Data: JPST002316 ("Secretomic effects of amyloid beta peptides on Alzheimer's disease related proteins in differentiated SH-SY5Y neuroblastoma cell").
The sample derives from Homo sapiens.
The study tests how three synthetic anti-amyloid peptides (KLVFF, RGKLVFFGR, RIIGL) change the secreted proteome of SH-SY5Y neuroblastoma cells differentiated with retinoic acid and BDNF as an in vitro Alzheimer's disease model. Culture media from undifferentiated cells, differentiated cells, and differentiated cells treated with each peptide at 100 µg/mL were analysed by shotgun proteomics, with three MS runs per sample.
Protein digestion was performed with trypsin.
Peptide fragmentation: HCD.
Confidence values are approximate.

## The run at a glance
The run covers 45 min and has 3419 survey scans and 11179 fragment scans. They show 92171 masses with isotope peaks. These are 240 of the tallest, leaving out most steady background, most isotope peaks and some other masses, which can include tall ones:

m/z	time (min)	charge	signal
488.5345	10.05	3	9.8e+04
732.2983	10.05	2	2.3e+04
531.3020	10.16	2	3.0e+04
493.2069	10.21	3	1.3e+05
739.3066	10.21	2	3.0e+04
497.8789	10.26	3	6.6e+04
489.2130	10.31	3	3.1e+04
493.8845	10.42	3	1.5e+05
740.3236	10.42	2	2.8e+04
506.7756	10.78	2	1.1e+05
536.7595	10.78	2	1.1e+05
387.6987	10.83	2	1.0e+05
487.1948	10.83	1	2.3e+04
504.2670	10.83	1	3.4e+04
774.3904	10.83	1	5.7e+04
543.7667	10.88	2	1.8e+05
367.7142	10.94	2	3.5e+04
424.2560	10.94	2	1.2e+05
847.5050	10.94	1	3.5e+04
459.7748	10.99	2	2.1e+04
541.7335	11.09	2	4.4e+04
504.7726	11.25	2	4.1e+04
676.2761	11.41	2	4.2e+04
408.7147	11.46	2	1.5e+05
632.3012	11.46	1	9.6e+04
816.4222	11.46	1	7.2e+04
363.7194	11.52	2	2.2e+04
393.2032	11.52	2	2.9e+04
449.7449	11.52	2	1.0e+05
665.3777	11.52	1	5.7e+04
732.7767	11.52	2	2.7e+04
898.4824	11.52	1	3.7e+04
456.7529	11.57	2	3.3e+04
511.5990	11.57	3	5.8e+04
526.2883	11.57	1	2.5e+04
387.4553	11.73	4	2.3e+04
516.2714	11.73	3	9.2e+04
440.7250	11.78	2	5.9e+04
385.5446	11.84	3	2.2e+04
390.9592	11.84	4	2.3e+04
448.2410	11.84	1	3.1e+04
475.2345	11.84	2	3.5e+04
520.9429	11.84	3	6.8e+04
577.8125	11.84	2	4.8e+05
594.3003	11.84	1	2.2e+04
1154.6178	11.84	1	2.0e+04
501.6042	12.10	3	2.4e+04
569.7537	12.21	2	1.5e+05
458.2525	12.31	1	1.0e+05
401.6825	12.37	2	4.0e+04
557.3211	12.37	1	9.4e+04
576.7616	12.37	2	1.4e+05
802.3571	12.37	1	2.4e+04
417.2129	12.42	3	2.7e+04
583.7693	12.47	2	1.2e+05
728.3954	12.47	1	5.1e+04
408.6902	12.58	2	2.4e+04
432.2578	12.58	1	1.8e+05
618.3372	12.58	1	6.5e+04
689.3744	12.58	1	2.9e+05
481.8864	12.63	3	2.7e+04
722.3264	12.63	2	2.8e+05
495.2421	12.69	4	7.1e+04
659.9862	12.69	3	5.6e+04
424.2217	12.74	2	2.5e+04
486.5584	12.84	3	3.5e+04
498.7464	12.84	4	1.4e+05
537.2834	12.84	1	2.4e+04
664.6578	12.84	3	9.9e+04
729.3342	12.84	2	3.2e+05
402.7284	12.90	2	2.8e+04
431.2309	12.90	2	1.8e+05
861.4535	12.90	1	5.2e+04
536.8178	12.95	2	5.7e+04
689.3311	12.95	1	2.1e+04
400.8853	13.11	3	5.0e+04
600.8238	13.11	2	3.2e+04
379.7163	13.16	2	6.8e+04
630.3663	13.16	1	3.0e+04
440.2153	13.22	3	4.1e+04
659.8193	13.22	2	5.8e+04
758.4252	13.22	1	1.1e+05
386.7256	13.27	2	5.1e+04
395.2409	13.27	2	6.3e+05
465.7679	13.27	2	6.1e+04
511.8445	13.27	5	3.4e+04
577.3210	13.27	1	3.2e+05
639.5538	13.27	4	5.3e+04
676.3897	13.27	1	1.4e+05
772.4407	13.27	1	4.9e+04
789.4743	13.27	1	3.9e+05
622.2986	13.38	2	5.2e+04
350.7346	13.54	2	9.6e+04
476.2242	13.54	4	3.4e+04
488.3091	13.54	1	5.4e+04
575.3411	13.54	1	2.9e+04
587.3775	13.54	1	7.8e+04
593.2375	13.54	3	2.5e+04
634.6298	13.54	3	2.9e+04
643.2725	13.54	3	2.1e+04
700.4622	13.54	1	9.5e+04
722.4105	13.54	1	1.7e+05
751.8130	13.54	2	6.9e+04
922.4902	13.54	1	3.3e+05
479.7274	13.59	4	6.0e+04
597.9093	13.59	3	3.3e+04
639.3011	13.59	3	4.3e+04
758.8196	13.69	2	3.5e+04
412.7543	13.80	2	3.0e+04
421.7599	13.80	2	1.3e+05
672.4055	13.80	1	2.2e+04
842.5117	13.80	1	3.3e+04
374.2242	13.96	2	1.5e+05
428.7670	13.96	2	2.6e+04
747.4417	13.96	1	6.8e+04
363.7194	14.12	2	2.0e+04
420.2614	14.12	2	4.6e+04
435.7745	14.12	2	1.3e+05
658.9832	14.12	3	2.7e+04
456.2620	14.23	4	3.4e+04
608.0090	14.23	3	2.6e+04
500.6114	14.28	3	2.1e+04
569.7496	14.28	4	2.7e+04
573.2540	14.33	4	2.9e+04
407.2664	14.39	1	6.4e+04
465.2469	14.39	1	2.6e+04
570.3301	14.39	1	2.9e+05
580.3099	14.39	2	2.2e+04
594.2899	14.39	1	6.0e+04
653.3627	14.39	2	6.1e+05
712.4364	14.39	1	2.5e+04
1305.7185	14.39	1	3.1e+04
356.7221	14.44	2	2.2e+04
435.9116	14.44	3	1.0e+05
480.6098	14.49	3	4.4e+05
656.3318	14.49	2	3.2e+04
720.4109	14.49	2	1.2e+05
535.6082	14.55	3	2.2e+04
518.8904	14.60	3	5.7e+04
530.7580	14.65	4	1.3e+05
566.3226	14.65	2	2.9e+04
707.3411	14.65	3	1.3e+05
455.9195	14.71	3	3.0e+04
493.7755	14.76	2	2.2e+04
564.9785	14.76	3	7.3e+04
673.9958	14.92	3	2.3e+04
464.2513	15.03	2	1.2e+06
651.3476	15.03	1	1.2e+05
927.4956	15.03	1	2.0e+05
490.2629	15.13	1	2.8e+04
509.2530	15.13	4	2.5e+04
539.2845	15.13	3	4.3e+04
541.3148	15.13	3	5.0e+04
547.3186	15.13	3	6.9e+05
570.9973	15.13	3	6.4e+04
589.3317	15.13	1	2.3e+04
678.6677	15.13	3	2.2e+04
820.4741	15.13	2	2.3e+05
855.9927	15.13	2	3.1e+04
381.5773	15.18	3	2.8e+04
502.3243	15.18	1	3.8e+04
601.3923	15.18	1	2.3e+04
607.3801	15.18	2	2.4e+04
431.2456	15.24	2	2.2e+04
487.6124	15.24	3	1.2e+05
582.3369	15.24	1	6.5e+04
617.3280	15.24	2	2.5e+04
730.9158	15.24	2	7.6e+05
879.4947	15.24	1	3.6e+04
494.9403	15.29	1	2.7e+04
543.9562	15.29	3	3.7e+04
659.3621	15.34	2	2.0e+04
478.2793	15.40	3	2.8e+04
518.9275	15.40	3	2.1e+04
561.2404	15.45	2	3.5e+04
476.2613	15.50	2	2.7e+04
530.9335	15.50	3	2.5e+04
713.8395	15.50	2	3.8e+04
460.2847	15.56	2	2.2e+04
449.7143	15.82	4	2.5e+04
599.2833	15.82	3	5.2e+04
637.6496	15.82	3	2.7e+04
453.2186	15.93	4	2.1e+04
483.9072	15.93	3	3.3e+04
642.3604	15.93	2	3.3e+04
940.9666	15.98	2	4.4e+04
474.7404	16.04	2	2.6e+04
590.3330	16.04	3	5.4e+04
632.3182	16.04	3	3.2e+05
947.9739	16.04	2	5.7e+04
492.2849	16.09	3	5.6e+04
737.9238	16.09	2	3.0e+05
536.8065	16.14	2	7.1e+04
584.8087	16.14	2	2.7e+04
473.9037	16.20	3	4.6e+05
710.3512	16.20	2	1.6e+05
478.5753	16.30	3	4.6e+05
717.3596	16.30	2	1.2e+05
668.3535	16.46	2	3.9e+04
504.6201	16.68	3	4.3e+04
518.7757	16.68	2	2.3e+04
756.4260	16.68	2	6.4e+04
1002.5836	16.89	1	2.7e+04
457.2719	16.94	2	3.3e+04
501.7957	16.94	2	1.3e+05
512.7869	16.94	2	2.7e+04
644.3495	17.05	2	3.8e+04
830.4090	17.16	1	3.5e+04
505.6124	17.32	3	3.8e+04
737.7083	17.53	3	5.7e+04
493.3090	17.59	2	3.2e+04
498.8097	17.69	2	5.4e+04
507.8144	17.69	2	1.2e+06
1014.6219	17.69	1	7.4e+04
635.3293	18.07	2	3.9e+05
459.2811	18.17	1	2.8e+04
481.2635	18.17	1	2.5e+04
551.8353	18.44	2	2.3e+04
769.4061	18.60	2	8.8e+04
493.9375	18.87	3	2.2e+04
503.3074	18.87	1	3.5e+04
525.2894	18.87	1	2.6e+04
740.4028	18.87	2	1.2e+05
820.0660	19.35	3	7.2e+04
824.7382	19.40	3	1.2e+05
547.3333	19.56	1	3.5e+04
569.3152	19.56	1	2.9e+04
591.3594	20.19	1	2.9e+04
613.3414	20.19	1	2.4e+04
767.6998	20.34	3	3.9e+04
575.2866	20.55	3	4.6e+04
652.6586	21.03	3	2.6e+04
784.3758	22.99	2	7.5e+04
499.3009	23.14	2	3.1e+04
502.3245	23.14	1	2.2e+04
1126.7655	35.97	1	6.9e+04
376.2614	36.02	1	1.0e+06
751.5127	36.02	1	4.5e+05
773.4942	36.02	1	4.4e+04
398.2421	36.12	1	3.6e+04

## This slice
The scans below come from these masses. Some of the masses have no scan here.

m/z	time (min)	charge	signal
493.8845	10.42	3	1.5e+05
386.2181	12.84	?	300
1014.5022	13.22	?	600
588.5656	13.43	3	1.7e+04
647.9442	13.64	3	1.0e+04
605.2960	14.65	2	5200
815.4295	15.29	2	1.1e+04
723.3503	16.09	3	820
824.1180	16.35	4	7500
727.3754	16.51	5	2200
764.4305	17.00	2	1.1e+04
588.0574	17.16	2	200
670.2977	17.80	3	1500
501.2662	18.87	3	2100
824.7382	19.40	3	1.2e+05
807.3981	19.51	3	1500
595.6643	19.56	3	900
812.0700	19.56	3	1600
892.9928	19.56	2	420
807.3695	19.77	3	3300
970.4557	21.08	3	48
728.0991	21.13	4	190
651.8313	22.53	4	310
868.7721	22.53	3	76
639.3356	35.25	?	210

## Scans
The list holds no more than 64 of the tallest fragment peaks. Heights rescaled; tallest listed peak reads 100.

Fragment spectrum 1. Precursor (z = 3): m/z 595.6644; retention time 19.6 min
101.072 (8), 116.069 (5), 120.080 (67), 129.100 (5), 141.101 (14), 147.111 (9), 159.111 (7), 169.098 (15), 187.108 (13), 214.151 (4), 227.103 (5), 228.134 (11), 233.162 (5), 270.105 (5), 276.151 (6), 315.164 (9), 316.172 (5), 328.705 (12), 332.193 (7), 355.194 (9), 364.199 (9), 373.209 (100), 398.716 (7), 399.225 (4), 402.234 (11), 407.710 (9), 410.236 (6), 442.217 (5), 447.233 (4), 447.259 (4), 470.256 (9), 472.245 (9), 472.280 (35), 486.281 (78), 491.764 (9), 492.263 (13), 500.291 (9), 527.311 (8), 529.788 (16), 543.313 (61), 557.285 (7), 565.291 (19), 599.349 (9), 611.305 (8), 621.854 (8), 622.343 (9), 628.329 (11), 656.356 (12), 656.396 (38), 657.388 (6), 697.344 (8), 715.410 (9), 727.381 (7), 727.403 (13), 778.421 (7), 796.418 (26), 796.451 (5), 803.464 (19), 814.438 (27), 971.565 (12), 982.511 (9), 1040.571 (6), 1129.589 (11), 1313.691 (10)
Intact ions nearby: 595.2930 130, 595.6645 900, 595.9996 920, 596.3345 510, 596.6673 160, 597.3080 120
Candidate peptides:
* VSVQLEASPAFLAVPEK	99%
Identified fragments: immonium Q at 101.07, immonium F at 120.08, y1 at 147.11, a2 at 159.11, b2-H2O at 169.10, b2 at 187.11, int. PE at 227.10, int. VQ at 228.13, y2 at 276.15, int. SVQ at 315.16, y6++ at 328.71, y3-H2O at 355.19, y3 at 373.21, y7++ at 402.23, int. VQLE at 470.26, y4 at 472.28, y9++ at 486.28, b5 at 527.31, y10++ at 529.79, y5 at 543.31, b6 at 656.36, y6 at 656.40, b7 at 727.40, b8-H2O at 796.42, y7 at 803.46, b8 at 814.44, y9 at 971.57, b10 at 982.51, y10-H2O at 1040.57, b11 at 1129.59, b13 at 1313.69

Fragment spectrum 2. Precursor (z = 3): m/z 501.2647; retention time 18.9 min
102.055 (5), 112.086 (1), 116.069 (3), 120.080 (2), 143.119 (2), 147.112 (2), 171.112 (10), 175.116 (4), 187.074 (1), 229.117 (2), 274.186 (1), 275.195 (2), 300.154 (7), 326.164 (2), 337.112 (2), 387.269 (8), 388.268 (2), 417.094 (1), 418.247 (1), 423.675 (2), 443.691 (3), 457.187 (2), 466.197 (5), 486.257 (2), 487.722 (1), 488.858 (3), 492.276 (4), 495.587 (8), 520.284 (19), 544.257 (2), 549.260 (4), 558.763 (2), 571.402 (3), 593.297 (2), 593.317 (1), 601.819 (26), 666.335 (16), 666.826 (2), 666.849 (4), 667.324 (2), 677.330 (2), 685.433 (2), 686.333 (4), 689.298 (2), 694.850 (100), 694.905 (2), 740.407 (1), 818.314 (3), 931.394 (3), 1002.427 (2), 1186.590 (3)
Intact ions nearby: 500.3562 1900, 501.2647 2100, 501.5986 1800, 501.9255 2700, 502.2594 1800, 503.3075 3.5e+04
Candidate peptides: not identified

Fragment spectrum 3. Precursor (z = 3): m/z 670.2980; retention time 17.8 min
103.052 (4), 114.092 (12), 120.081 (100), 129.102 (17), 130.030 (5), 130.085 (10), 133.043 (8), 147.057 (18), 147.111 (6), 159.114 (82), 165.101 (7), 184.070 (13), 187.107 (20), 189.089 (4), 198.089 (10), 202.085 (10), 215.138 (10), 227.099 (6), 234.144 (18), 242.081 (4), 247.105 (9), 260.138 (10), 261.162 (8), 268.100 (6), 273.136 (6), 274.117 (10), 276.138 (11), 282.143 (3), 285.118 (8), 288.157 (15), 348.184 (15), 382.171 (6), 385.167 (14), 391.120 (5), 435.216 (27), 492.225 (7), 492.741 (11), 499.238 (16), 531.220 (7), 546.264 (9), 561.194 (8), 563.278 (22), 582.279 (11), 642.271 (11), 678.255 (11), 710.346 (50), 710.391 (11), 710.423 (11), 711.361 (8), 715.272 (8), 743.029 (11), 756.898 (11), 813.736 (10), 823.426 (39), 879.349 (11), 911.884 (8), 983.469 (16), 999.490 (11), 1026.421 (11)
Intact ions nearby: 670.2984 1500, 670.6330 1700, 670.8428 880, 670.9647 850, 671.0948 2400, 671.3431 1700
Candidate peptides: no reliable match

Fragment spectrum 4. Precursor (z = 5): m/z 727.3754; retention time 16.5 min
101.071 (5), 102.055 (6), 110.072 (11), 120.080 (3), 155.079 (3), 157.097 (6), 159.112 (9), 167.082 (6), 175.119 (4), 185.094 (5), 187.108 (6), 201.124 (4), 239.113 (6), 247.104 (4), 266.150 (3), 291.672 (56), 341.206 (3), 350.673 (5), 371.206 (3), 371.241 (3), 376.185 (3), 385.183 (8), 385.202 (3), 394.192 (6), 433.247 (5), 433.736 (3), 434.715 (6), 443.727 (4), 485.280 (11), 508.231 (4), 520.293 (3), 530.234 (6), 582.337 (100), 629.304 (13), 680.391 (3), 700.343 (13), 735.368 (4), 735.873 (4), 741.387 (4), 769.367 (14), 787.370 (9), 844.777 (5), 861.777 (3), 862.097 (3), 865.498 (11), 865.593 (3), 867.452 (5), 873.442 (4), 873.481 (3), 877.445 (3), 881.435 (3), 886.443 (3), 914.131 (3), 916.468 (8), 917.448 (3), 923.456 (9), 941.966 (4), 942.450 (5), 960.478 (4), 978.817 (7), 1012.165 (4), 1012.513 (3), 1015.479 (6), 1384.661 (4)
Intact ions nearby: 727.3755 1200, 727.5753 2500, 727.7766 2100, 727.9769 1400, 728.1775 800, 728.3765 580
Candidate peptides:
* HTFSGVASVESSSGEAFH(+57.02)VGKTPIVGQPSIPGGPVR	15%
* HTFSGVASVESSSGEAFHVGK(+57.02)TPIVGQPSIPGGPVR	10%
* HTFSGVASVESSSGE(+57.02)AFHVGKTPIVGQPSIPGGPVR	5%
Identified fragments (top candidate): immonium Q at 101.07, immonium E at 102.06, immonium H at 110.07, immonium F at 120.08, int. GV at 157.10, int. SV-CO at 159.11, int. PS-H2O at 167.08, y1 at 175.12, int. PS at 185.09, int. SV at 187.11, int. SI at 201.12, b2 at 239.11, y6++ at 291.67, b7++ at 350.67, y3 at 371.24, b8-H2O++ at 385.18, b8++ at 394.19, b9-H2O++ at 434.72, b9++ at 443.73, y5 at 485.28, b5 at 530.23, y6 at 582.34, b6 at 629.30, b7 at 700.34, b8-H2O at 769.37, b8 at 787.37, b9 at 886.44, y27+++ at 916.47, b10 at 1015.48

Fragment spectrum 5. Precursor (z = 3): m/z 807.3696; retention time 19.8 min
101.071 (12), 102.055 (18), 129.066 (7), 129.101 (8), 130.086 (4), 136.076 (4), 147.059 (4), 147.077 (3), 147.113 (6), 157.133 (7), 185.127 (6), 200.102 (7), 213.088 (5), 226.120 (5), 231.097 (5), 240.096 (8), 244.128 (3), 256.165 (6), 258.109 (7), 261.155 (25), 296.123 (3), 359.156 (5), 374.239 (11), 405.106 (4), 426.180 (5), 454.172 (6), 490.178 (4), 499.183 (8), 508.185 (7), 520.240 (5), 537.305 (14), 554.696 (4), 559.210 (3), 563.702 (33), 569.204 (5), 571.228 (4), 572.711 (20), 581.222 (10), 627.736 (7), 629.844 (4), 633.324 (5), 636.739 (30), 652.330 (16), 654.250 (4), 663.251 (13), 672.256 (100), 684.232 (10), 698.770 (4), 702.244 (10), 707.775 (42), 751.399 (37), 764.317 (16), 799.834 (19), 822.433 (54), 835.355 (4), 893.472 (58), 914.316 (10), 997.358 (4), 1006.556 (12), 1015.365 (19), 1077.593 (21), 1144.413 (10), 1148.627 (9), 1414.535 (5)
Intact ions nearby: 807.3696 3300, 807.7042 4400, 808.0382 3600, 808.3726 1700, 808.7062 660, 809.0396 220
Candidate peptides:
* E(+14.02)PAC(+57.02)DDPDTEQAALAAVDYINK	75%
* EPAC(+57.02)D(+14.02)DPDTEQAALAAVDYINK	10%
Identified fragments (top candidate): immonium Q at 101.07, immonium E at 102.06, y1-H2O at 129.10, y1-NH3 at 130.09, immonium Y at 136.08, y1 at 147.11, int. AL-CO at 157.13, int. AL at 185.13, int. QA at 200.10, int. DP at 213.09, int. TE at 231.10, int. EQ-H2O at 240.10, y2-NH3 at 244.13, int. AAL at 256.17, int. EQ at 258.11, y2 at 261.16, int. TEQ at 359.16, y3 at 374.24, b4-H2O at 454.17, y4 at 537.31, b5-H2O at 569.20, y12-H2O++ at 629.84, y5 at 652.33, b6-H2O at 684.23, b6 at 702.24, y6 at 751.40, y7 at 822.43, y8 at 893.47, b8 at 914.32, b9-H2O at 997.36, y9 at 1006.56, b9 at 1015.37, y10 at 1077.59, b10 at 1144.41, y11 at 1148.63, b13 at 1414.54

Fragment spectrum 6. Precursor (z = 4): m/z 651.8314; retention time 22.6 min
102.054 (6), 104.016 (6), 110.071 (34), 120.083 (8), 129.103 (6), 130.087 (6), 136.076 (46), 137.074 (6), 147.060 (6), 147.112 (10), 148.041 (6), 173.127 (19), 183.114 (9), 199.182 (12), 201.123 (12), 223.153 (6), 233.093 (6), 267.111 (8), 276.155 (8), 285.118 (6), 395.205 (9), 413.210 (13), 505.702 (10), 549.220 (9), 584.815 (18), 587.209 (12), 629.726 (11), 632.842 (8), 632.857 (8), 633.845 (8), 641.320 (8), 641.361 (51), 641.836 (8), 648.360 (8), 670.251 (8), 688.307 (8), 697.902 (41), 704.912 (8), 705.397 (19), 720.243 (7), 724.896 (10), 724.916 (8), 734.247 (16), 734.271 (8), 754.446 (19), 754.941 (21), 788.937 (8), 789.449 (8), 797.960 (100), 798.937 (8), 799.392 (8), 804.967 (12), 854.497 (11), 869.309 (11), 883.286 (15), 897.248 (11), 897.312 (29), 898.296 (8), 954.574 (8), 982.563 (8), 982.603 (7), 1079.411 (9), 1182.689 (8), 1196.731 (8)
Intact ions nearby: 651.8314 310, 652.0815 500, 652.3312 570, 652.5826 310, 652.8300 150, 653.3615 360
Candidate peptides:
* MPC(+57.02)TEDYLSLILNRLC(+57.02)VLHEK	99%
Identified fragments: immonium E at 102.05, immonium H at 110.07, y1-H2O at 129.10, y1-NH3 at 130.09, immonium Y at 136.08, y1 at 147.11, int. LS-CO at 173.13, int. LS-H2O at 183.11, int. LS at 201.12, int. HE at 267.11, y2 at 276.16, y3-H2O at 395.21, y3 at 413.21, y9++ at 584.82, y10-NH3++ at 632.84, y10++ at 641.36, y11++ at 697.90, b6 at 734.25, y12++ at 754.45, y12++ iso1 at 754.94, y13-NH3++ at 789.45, y13++ at 797.96, y14++ at 854.50, b7 at 897.31, b9-H2O at 1079.41

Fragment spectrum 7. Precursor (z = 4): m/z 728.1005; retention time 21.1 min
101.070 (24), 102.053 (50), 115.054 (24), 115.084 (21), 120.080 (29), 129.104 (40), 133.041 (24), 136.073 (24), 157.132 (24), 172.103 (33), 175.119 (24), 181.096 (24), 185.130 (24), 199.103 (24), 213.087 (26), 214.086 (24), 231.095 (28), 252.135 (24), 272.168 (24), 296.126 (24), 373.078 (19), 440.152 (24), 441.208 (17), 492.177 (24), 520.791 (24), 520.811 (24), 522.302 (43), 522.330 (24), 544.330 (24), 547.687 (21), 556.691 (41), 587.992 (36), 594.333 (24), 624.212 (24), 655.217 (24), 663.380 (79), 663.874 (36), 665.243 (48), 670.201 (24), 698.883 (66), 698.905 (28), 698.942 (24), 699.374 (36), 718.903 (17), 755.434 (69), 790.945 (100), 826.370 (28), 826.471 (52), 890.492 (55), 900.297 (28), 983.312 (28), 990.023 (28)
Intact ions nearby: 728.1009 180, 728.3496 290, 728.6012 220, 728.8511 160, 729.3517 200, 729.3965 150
Candidate peptides:
* EPAC(+57.02)DDPDTEQAALAAVDYINKHLPR	90%
Identified fragments: immonium Q at 101.07, a1 at 102.05, immonium C(cam) at 133.04, immonium Y at 136.07, y1 at 175.12, y2 at 272.17, b4-H2O at 440.15, y8++ at 520.81, y11++ at 663.38, b6-H2O at 670.20, y12++ at 698.88, y13++ at 755.43, y14++ at 790.95, y15++ at 826.47, y16++ at 890.49, b8 at 900.30

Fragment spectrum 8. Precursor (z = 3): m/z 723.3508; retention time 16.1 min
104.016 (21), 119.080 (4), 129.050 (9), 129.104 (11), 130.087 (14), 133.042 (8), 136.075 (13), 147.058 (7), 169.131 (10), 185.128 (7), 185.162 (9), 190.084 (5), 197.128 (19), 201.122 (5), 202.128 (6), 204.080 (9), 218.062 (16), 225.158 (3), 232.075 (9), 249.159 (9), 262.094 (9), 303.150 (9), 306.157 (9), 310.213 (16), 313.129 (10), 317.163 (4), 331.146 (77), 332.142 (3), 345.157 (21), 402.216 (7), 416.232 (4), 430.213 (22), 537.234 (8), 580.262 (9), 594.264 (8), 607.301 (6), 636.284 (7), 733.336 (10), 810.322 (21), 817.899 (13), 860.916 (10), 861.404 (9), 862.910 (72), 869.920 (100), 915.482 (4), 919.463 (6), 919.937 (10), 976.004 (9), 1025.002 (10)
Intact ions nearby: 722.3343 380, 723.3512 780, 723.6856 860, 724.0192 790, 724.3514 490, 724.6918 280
Candidate peptides:
* C(+57.02)GLVPVLAENYKTEGE(+14.02)SC(+57.02)K	30%
* C(+57.02)GLVPVLAE(+14.02)NYKTEGESC(+57.02)K	5%
Identified fragments (top candidate): y1-H2O at 129.10, y1-NH3 at 130.09, a1 at 133.04, immonium Y at 136.08, int. LA at 185.13, int. VP at 197.13, b2 at 218.06, a3 at 303.15, int. LVP at 310.21, b3-H2O at 313.13, b3 at 331.15, b4 at 430.21, y4 at 537.23, y5 at 594.26, y15-H2O++ at 860.92, y15-NH3++ at 861.40, y15++ at 869.92, y16++ at 919.46, y17++ at 976.00

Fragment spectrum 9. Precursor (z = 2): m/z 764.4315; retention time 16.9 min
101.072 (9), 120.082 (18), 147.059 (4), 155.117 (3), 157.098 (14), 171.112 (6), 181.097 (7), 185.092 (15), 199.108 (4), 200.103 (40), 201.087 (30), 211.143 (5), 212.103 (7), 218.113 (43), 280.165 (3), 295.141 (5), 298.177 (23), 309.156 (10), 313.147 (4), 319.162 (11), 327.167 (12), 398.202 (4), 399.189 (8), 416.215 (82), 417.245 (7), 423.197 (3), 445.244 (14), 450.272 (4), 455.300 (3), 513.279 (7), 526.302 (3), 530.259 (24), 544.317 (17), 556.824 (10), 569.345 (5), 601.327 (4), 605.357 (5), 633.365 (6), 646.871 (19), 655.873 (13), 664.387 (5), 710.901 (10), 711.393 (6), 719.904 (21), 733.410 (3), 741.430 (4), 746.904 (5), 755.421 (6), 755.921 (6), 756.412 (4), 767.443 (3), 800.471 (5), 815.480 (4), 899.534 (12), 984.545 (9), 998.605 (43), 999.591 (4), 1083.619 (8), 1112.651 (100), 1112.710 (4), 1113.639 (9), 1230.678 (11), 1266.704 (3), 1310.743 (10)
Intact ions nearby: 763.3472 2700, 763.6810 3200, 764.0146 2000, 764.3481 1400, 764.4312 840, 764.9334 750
Candidate peptides: not identified

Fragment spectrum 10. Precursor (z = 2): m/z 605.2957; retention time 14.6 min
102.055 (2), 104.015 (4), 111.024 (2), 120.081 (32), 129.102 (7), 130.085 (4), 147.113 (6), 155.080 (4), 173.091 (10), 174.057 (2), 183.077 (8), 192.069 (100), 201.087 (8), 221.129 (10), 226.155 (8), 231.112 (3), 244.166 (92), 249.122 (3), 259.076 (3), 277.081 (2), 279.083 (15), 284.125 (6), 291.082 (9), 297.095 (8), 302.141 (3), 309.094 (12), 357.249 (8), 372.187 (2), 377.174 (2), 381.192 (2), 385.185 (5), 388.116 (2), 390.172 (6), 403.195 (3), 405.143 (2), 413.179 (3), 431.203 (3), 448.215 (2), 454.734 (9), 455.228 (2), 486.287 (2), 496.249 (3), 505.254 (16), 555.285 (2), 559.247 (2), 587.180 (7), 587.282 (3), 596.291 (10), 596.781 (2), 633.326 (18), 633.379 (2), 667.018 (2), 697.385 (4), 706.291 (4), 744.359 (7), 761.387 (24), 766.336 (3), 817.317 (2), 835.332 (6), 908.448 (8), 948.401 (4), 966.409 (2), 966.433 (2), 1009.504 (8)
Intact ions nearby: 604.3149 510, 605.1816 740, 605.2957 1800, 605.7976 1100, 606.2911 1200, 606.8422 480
Candidate peptides:
* EATFQM(+15.99)ELPK	99%
Identified fragments: a1 at 102.06, immonium F at 120.08, y1-H2O at 129.10, y1-NH3 at 130.09, y1 at 147.11, a2 at 173.09, b2-H2O at 183.08, b2 at 201.09, int. TF-CO at 221.13, y2-H2O at 226.16, int. TF-H2O at 231.11, y2 at 244.17, int. TF at 249.12, b3-H2O at 284.13, y3 at 357.25, y6-H2O++ at 372.19, y6++ at 381.19, int. M(+15.99)EL at 390.17, int. QM(+15.99)E at 405.14, y7++ at 454.73, y4 at 486.29, y8-H2O++ at 496.25, y8++ at 505.25, b5-H2O at 559.25, parent-H2O++ at 596.29, parent-NH3++ at 596.78, y5 at 633.33, y6-CH4SO at 697.39, b6-H2O at 706.29, y6-NH3 at 744.36, y6 at 761.39, b7-H2O at 835.33, y7 at 908.45, b8-H2O at 948.40, b8 at 966.43, y8 at 1009.50

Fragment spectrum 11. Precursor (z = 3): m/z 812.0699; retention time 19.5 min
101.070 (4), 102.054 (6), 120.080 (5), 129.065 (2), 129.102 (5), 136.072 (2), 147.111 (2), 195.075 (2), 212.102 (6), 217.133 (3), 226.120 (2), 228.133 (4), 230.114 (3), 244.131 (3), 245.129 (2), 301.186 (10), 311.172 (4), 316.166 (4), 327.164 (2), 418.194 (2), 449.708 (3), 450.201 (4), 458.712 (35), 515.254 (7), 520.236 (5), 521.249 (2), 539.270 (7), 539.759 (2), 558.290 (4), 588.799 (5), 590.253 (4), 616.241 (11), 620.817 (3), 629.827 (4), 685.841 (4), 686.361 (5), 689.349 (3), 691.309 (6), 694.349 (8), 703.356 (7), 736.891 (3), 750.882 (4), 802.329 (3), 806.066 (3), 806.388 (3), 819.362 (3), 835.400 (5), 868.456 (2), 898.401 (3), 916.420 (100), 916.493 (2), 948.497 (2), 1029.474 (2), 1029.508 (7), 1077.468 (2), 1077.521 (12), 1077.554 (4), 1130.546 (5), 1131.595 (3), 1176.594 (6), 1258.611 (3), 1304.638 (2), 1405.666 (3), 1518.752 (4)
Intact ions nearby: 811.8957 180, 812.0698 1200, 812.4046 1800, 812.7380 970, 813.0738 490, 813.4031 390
Candidate peptides: not identified

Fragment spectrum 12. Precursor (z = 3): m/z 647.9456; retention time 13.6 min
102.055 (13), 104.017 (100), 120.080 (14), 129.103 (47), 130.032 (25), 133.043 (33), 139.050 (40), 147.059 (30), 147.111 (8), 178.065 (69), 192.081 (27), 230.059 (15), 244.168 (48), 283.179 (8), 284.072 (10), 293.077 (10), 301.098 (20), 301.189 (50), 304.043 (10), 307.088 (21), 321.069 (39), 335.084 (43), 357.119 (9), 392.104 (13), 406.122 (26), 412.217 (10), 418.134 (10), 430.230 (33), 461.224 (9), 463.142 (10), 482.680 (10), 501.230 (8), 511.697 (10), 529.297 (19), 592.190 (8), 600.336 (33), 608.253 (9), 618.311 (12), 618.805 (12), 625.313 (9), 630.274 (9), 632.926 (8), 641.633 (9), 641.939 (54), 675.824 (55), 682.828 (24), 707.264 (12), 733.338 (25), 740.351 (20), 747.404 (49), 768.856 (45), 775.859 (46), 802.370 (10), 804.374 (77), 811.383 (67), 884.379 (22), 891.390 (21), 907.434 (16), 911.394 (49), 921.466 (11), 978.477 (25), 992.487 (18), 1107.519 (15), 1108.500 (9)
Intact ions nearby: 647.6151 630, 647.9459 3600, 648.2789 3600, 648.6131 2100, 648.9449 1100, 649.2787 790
Candidate peptides: no confident match

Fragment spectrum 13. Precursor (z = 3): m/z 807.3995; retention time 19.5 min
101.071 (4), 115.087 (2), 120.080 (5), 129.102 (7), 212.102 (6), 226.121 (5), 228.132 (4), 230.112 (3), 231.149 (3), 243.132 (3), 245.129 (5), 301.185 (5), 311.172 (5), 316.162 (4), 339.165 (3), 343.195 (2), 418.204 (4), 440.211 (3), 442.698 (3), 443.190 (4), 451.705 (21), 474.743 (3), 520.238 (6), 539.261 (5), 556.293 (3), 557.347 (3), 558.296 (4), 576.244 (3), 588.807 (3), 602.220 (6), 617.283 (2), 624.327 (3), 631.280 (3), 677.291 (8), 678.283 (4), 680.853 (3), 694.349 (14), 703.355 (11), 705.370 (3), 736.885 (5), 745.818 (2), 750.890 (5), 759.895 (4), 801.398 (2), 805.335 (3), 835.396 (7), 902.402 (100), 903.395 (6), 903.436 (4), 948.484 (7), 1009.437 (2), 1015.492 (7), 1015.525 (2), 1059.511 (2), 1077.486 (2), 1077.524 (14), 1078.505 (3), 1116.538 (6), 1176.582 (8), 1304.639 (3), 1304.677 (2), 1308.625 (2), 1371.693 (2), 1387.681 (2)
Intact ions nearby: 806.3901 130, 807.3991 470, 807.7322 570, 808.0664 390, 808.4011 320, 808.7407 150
Candidate peptides:
* KDEFPFALEVQTLPQTC(+57.02)DGPK	99%
Identified fragments: immonium Q at 101.07, immonium F at 120.08, y1-H2O at 129.10, int. QT-H2O at 212.10, b2-H2O at 226.12, int. VQ at 228.13, int. QT at 230.11, int. LE at 243.13, int. FP at 245.13, y3 at 301.19, int. PFA at 316.16, int. QTL at 343.20, b7++ at 418.20, y8-H2O++ at 442.70, y8-NH3++ at 443.19, y8++ at 451.71, b8++ at 474.74, b4 at 520.24, b9++ at 539.26, int. PFALE at 558.30, y5 at 576.24, b10++ at 588.81, int. PQTC(+57.02)D at 602.22, b5 at 617.28, y6 at 677.29, b12-H2O++ at 694.35, b12++ at 703.36, b13-H2O++ at 750.89, b13++ at 759.90, parent-H2O+++ at 801.40, b7 at 835.40, y8 at 902.40, b8 at 948.48, y9 at 1015.49, b9-H2O at 1059.51, b9 at 1077.52, y10 at 1116.54, b10 at 1176.58, b11 at 1304.64, b12-H2O at 1387.68

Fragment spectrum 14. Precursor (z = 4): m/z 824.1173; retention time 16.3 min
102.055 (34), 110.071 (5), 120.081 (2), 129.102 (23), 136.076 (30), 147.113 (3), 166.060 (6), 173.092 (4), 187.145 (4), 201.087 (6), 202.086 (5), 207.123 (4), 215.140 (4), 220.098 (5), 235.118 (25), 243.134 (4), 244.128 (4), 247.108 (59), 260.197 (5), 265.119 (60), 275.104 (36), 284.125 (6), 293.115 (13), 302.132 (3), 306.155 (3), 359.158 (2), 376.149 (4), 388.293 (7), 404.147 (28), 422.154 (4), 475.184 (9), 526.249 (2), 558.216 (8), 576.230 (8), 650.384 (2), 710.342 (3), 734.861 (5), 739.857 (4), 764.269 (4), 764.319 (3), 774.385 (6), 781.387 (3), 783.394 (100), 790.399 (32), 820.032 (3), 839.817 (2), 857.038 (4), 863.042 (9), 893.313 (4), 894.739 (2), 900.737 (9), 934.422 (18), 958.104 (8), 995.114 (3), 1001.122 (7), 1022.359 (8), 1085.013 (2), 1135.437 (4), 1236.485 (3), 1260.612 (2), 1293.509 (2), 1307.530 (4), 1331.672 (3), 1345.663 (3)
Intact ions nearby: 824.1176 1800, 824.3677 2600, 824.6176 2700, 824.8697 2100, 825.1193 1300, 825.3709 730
Candidate peptides:
* EYEATLEEC(+57.02)C(+71.04)AKDDPHAC(+57.02)YSTVFDKLK	70%
Identified fragments: a1 at 102.06, immonium H at 110.07, immonium F at 120.08, y1-H2O at 129.10, immonium Y at 136.08, y1 at 147.11, int. AT at 173.09, int. TL-CO at 187.15, int. EA at 201.09, int. PH-CO at 207.12, int. TL at 215.14, int. PH at 235.12, int. LE at 243.13, int. KD at 244.13, y2 at 260.20, a2 at 265.12, b2-H2O at 275.10, int. EAT-H2O at 284.13, b2 at 293.12, int. EAT at 302.13, int. PHA at 306.16, int. KDD at 359.16, y3 at 388.29, b3-H2O at 404.15, b3 at 422.15, b4-H2O at 475.18, b5-H2O at 576.23, y5 at 650.38, y12++ at 734.86, y13-H2O++ at 774.39, y13++ at 783.39, y20+++ at 820.03, y21+++ at 863.04, y22+++ at 900.74, y23+++ at 934.42, y24+++ at 958.10, y25+++ at 1001.12, y18++ at 1085.01, y10 at 1260.61, y11 at 1331.67

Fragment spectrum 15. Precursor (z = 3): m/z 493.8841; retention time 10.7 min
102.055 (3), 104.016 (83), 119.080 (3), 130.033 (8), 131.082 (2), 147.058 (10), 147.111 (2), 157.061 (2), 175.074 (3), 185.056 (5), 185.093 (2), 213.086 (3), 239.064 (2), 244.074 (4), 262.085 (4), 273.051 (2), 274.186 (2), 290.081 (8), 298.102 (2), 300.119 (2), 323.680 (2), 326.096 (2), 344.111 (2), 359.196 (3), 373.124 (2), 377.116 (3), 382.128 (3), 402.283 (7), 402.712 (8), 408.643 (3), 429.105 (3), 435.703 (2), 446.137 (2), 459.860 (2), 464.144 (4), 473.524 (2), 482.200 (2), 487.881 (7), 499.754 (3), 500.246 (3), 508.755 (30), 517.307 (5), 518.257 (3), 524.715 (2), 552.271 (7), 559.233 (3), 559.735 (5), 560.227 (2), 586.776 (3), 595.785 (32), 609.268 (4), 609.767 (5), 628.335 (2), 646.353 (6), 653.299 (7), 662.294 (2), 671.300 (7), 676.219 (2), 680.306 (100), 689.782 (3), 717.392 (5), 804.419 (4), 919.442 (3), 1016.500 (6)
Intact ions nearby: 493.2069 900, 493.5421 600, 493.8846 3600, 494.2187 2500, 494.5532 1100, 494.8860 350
Candidate peptides: none found

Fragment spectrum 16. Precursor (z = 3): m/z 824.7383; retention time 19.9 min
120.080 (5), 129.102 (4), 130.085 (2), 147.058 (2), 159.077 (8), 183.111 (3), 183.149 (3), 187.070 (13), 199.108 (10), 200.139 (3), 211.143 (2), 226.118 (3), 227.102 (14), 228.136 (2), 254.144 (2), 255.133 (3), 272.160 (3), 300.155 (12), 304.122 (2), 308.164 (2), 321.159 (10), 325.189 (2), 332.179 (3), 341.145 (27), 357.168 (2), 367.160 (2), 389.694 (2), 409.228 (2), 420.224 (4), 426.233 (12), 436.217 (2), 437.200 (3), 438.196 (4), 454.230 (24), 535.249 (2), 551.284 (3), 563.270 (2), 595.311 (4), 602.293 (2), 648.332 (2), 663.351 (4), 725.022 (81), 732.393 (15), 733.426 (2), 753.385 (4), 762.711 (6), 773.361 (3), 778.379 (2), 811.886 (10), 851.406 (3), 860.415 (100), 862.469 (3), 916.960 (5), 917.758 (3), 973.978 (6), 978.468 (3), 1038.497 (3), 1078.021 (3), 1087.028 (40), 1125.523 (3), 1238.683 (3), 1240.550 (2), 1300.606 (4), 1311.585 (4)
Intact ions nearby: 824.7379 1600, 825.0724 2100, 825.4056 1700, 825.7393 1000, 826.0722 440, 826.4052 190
Candidate peptides:
* DAIPENLPPLTADFAEDKDVC(+71.04)K	75%
Identified fragments: immonium F at 120.08, y1-H2O at 129.10, y1-NH3 at 130.09, a2 at 159.08, int. IP-CO at 183.15, b2 at 187.07, int. PE-CO at 199.11, int. NL-CO at 200.14, int. IP at 211.14, int. PE at 227.10, int. NL at 228.14, a3 at 272.16, b3 at 300.16, y2 at 321.16, int. NLP at 325.19, y5++ at 332.18, int. PEN at 341.15, y6++ at 389.69, y3 at 420.22, int. IPEN at 454.23, y4 at 535.25, int. PENLP at 551.28, y9++ at 563.27, int. PPLTAD at 595.31, int. PENLPP at 648.33, y5 at 663.35, y19+++ at 725.02, b7 at 753.39, y20+++ at 762.71, y6 at 778.38, y14++ at 811.89, y15-H2O++ at 851.41, y15++ at 860.42, y16++ at 916.96, y17++ at 973.98, y8 at 978.47, y18++ at 1038.50, y19-H2O++ at 1078.02, y19++ at 1087.03, y9 at 1125.52, y10 at 1240.55, y11 at 1311.59

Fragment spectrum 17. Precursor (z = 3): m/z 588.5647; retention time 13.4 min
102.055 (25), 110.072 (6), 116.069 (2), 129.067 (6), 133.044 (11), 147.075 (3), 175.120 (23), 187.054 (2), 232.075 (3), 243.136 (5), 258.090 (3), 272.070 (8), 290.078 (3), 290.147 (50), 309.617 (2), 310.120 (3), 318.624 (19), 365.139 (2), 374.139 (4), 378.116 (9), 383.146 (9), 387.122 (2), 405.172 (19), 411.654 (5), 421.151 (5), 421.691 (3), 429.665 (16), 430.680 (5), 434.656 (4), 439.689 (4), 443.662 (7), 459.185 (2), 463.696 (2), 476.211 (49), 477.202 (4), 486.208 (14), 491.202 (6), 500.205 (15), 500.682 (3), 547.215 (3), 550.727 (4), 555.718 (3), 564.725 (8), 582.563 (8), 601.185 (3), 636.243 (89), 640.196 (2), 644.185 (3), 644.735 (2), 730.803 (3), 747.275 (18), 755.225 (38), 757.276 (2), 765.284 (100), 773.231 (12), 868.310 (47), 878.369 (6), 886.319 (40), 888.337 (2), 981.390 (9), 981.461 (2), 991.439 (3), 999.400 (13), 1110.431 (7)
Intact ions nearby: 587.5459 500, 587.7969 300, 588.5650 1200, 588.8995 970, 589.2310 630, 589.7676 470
Candidate peptides:
* EC(+57.02)C(+71.04)HGDLLEC(+57.02)ADDR	70%
Identified fragments: a1 at 102.06, immonium H at 110.07, immonium C(cam) at 133.04, y1 at 175.12, int. C(+57.02)A at 232.08, int. LE at 243.14, b2-H2O at 272.07, b2 at 290.08, y2 at 290.15, y5-H2O++ at 309.62, y5++ at 318.62, y6-H2O++ at 374.14, b6-H2O++ at 378.12, y6++ at 383.15, b6++ at 387.12, y3 at 405.17, y7-H2O++ at 430.68, b7-H2O++ at 434.66, y7++ at 439.69, b7++ at 443.66, y4-NH3 at 459.19, y4 at 476.21, b8-H2O++ at 491.20, b8++ at 500.21, b9-H2O++ at 555.72, b9++ at 564.73, parent-H2O+++ at 582.56, b4 at 601.19, y5 at 636.24, b5-H2O at 640.20, b10++ at 644.74, y6-H2O at 747.28, b6-H2O at 755.23, y6 at 765.28, b6 at 773.23, b7-H2O at 868.31, y7 at 878.37, b7 at 886.32, b8-H2O at 981.39, y8 at 991.44, b8 at 999.40, b9-H2O at 1110.43

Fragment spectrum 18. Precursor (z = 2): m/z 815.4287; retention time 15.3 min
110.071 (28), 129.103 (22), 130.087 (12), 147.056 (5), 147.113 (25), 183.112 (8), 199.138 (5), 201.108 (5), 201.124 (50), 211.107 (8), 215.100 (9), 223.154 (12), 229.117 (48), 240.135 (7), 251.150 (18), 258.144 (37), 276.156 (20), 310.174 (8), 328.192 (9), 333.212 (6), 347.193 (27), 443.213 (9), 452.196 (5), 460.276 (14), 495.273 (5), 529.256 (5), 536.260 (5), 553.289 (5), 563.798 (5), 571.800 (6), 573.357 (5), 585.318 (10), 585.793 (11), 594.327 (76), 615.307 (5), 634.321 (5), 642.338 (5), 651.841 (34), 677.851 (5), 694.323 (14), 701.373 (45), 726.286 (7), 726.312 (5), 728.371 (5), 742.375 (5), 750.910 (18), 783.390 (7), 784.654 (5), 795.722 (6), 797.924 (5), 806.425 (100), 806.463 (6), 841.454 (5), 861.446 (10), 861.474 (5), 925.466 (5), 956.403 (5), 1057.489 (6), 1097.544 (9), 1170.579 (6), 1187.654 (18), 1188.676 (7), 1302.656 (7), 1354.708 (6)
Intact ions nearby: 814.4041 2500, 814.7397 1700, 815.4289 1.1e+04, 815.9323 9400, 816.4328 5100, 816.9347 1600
Candidate peptides:
* EVVDPTKC(+71.04)NLLAEK	75%
Identified fragments: y1-H2O at 129.10, y1-NH3 at 130.09, y1 at 147.11, a2 at 201.12, b2-H2O at 211.11, int. VD at 215.10, b2 at 229.12, y2-H2O at 258.14, y2 at 276.16, b3-H2O at 310.17, b3 at 328.19, y3 at 347.19, b4 at 443.21, y4 at 460.28, y8++ at 495.27, b9++ at 529.26, y5 at 573.36, y10-H2O++ at 585.32, b10++ at 585.79, y10++ at 594.33, b11++ at 642.34, y11++ at 651.84, b12++ at 677.85, y12++ at 701.37, int. PTKC(+71.04)NL at 728.37, b13++ at 742.38, y13++ at 750.91, parent-H2O++ at 806.43, y7 at 861.45, b9 at 1057.49, b10 at 1170.58, y10 at 1187.65, y11 at 1302.66, b12 at 1354.71

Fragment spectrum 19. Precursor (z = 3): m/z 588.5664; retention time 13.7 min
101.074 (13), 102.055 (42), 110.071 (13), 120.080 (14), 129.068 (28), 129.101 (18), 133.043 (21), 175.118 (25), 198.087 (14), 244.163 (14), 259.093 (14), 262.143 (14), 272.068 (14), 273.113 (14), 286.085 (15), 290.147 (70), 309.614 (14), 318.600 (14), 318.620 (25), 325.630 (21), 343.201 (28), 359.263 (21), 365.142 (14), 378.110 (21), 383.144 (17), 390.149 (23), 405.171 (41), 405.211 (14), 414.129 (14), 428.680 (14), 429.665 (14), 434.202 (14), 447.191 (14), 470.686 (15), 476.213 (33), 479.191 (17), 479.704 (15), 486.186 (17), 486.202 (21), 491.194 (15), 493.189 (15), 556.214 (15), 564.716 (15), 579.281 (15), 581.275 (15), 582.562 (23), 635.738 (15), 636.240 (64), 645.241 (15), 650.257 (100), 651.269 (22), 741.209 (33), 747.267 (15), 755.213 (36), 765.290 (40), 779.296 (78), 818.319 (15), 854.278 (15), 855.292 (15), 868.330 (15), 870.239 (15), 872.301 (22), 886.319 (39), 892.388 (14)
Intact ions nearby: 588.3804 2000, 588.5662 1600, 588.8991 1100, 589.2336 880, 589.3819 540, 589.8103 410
Candidate peptides:
* EC(+57.02)C(+57.02)HGDLLE(+14.02)C(+57.02)ADDR	70%
* EC(+57.02)C(+57.02)HGD(+14.02)LLEC(+57.02)ADDR	5%
* E(+14.02)C(+57.02)C(+57.02)HGDLLEC(+57.02)ADDR	5%
Identified fragments (top candidate): a1 at 102.06, immonium H at 110.07, immonium C(cam) at 133.04, y1 at 175.12, b2-H2O at 272.07, y2 at 290.15, y5-H2O++ at 309.61, y5++ at 318.62, y6++ at 390.15, y3 at 405.17, y4 at 476.21, b8++ at 493.19, b9++ at 564.72, parent-H2O+++ at 582.56, b10-H2O++ at 635.74, y5 at 636.24, b6-H2O at 741.21, y6 at 779.30, b7-H2O at 854.28, b7 at 872.30, y7 at 892.39

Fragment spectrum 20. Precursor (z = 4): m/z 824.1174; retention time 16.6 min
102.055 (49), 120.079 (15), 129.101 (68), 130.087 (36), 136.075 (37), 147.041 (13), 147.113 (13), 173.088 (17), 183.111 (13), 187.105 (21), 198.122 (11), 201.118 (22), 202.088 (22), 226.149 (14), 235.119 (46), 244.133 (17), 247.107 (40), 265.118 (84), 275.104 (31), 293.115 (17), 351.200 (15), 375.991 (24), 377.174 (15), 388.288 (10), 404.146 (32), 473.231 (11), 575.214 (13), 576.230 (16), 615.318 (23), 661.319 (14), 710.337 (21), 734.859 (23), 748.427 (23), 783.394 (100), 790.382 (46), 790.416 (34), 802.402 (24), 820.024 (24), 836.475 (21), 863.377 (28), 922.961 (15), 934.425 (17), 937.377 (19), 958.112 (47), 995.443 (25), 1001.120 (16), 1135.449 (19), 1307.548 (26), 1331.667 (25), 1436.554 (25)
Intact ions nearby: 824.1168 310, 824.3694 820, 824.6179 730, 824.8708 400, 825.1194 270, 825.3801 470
Candidate peptides:
* EYEATLEEC(+71.04)C(+57.02)AKDDPHAC(+57.02)YSTVFDKLK	35%
Identified fragments: a1 at 102.06, immonium F at 120.08, y1-H2O at 129.10, y1-NH3 at 130.09, immonium Y at 136.08, y1 at 147.11, int. PH at 235.12, a2 at 265.12, b2-H2O at 275.10, b2 at 293.12, y3 at 388.29, b3-H2O at 404.15, b5-H2O at 576.23, y12++ at 734.86, y13++ at 783.39, y20+++ at 820.02, y23+++ at 934.43, y24+++ at 958.11, y25+++ at 1001.12, y11 at 1331.67

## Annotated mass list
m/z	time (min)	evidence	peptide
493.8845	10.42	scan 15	no label
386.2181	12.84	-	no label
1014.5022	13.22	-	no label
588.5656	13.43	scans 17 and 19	EC(+57.02)C(+71.04)HGDLLEC(+57.02)ADDR (uncertain)
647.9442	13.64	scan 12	no label
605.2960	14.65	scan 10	EATFQM(+15.99)ELPK
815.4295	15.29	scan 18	EVVDPTKC(+71.04)NLLAEK (uncertain)
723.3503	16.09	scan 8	C(+57.02)GLVPVLAENYKTEGE(+14.02)SC(+57.02)K (only a guess)
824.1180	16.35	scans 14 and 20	EYEATLEEC(+57.02)C(+71.04)AKDDPHAC(+57.02)YSTVFDKLK (uncertain)
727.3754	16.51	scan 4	HTFSGVASVESSSGEAFH(+57.02)VGKTPIVGQPSIPGGPVR (only a guess)
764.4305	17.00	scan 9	no label
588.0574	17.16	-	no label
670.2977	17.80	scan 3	no label
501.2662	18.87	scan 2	no label
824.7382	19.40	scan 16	DAIPENLPPLTADFAEDKDVC(+71.04)K (uncertain)
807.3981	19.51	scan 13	KDEFPFALEVQTLPQTC(+57.02)DGPK
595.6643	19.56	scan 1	VSVQLEASPAFLAVPEK
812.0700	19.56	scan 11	no label
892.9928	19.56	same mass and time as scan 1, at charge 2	VSVQLEASPAFLAVPEK
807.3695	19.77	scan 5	E(+14.02)PAC(+57.02)DDPDTEQAALAAVDYINK (uncertain)
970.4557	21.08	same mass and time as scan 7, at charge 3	EPAC(+57.02)DDPDTEQAALAAVDYINKHLPR
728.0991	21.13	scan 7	EPAC(+57.02)DDPDTEQAALAAVDYINKHLPR
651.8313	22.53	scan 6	MPC(+57.02)TEDYLSLILNRLC(+57.02)VLHEK
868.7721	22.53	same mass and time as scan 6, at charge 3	MPC(+57.02)TEDYLSLILNRLC(+57.02)VLHEK
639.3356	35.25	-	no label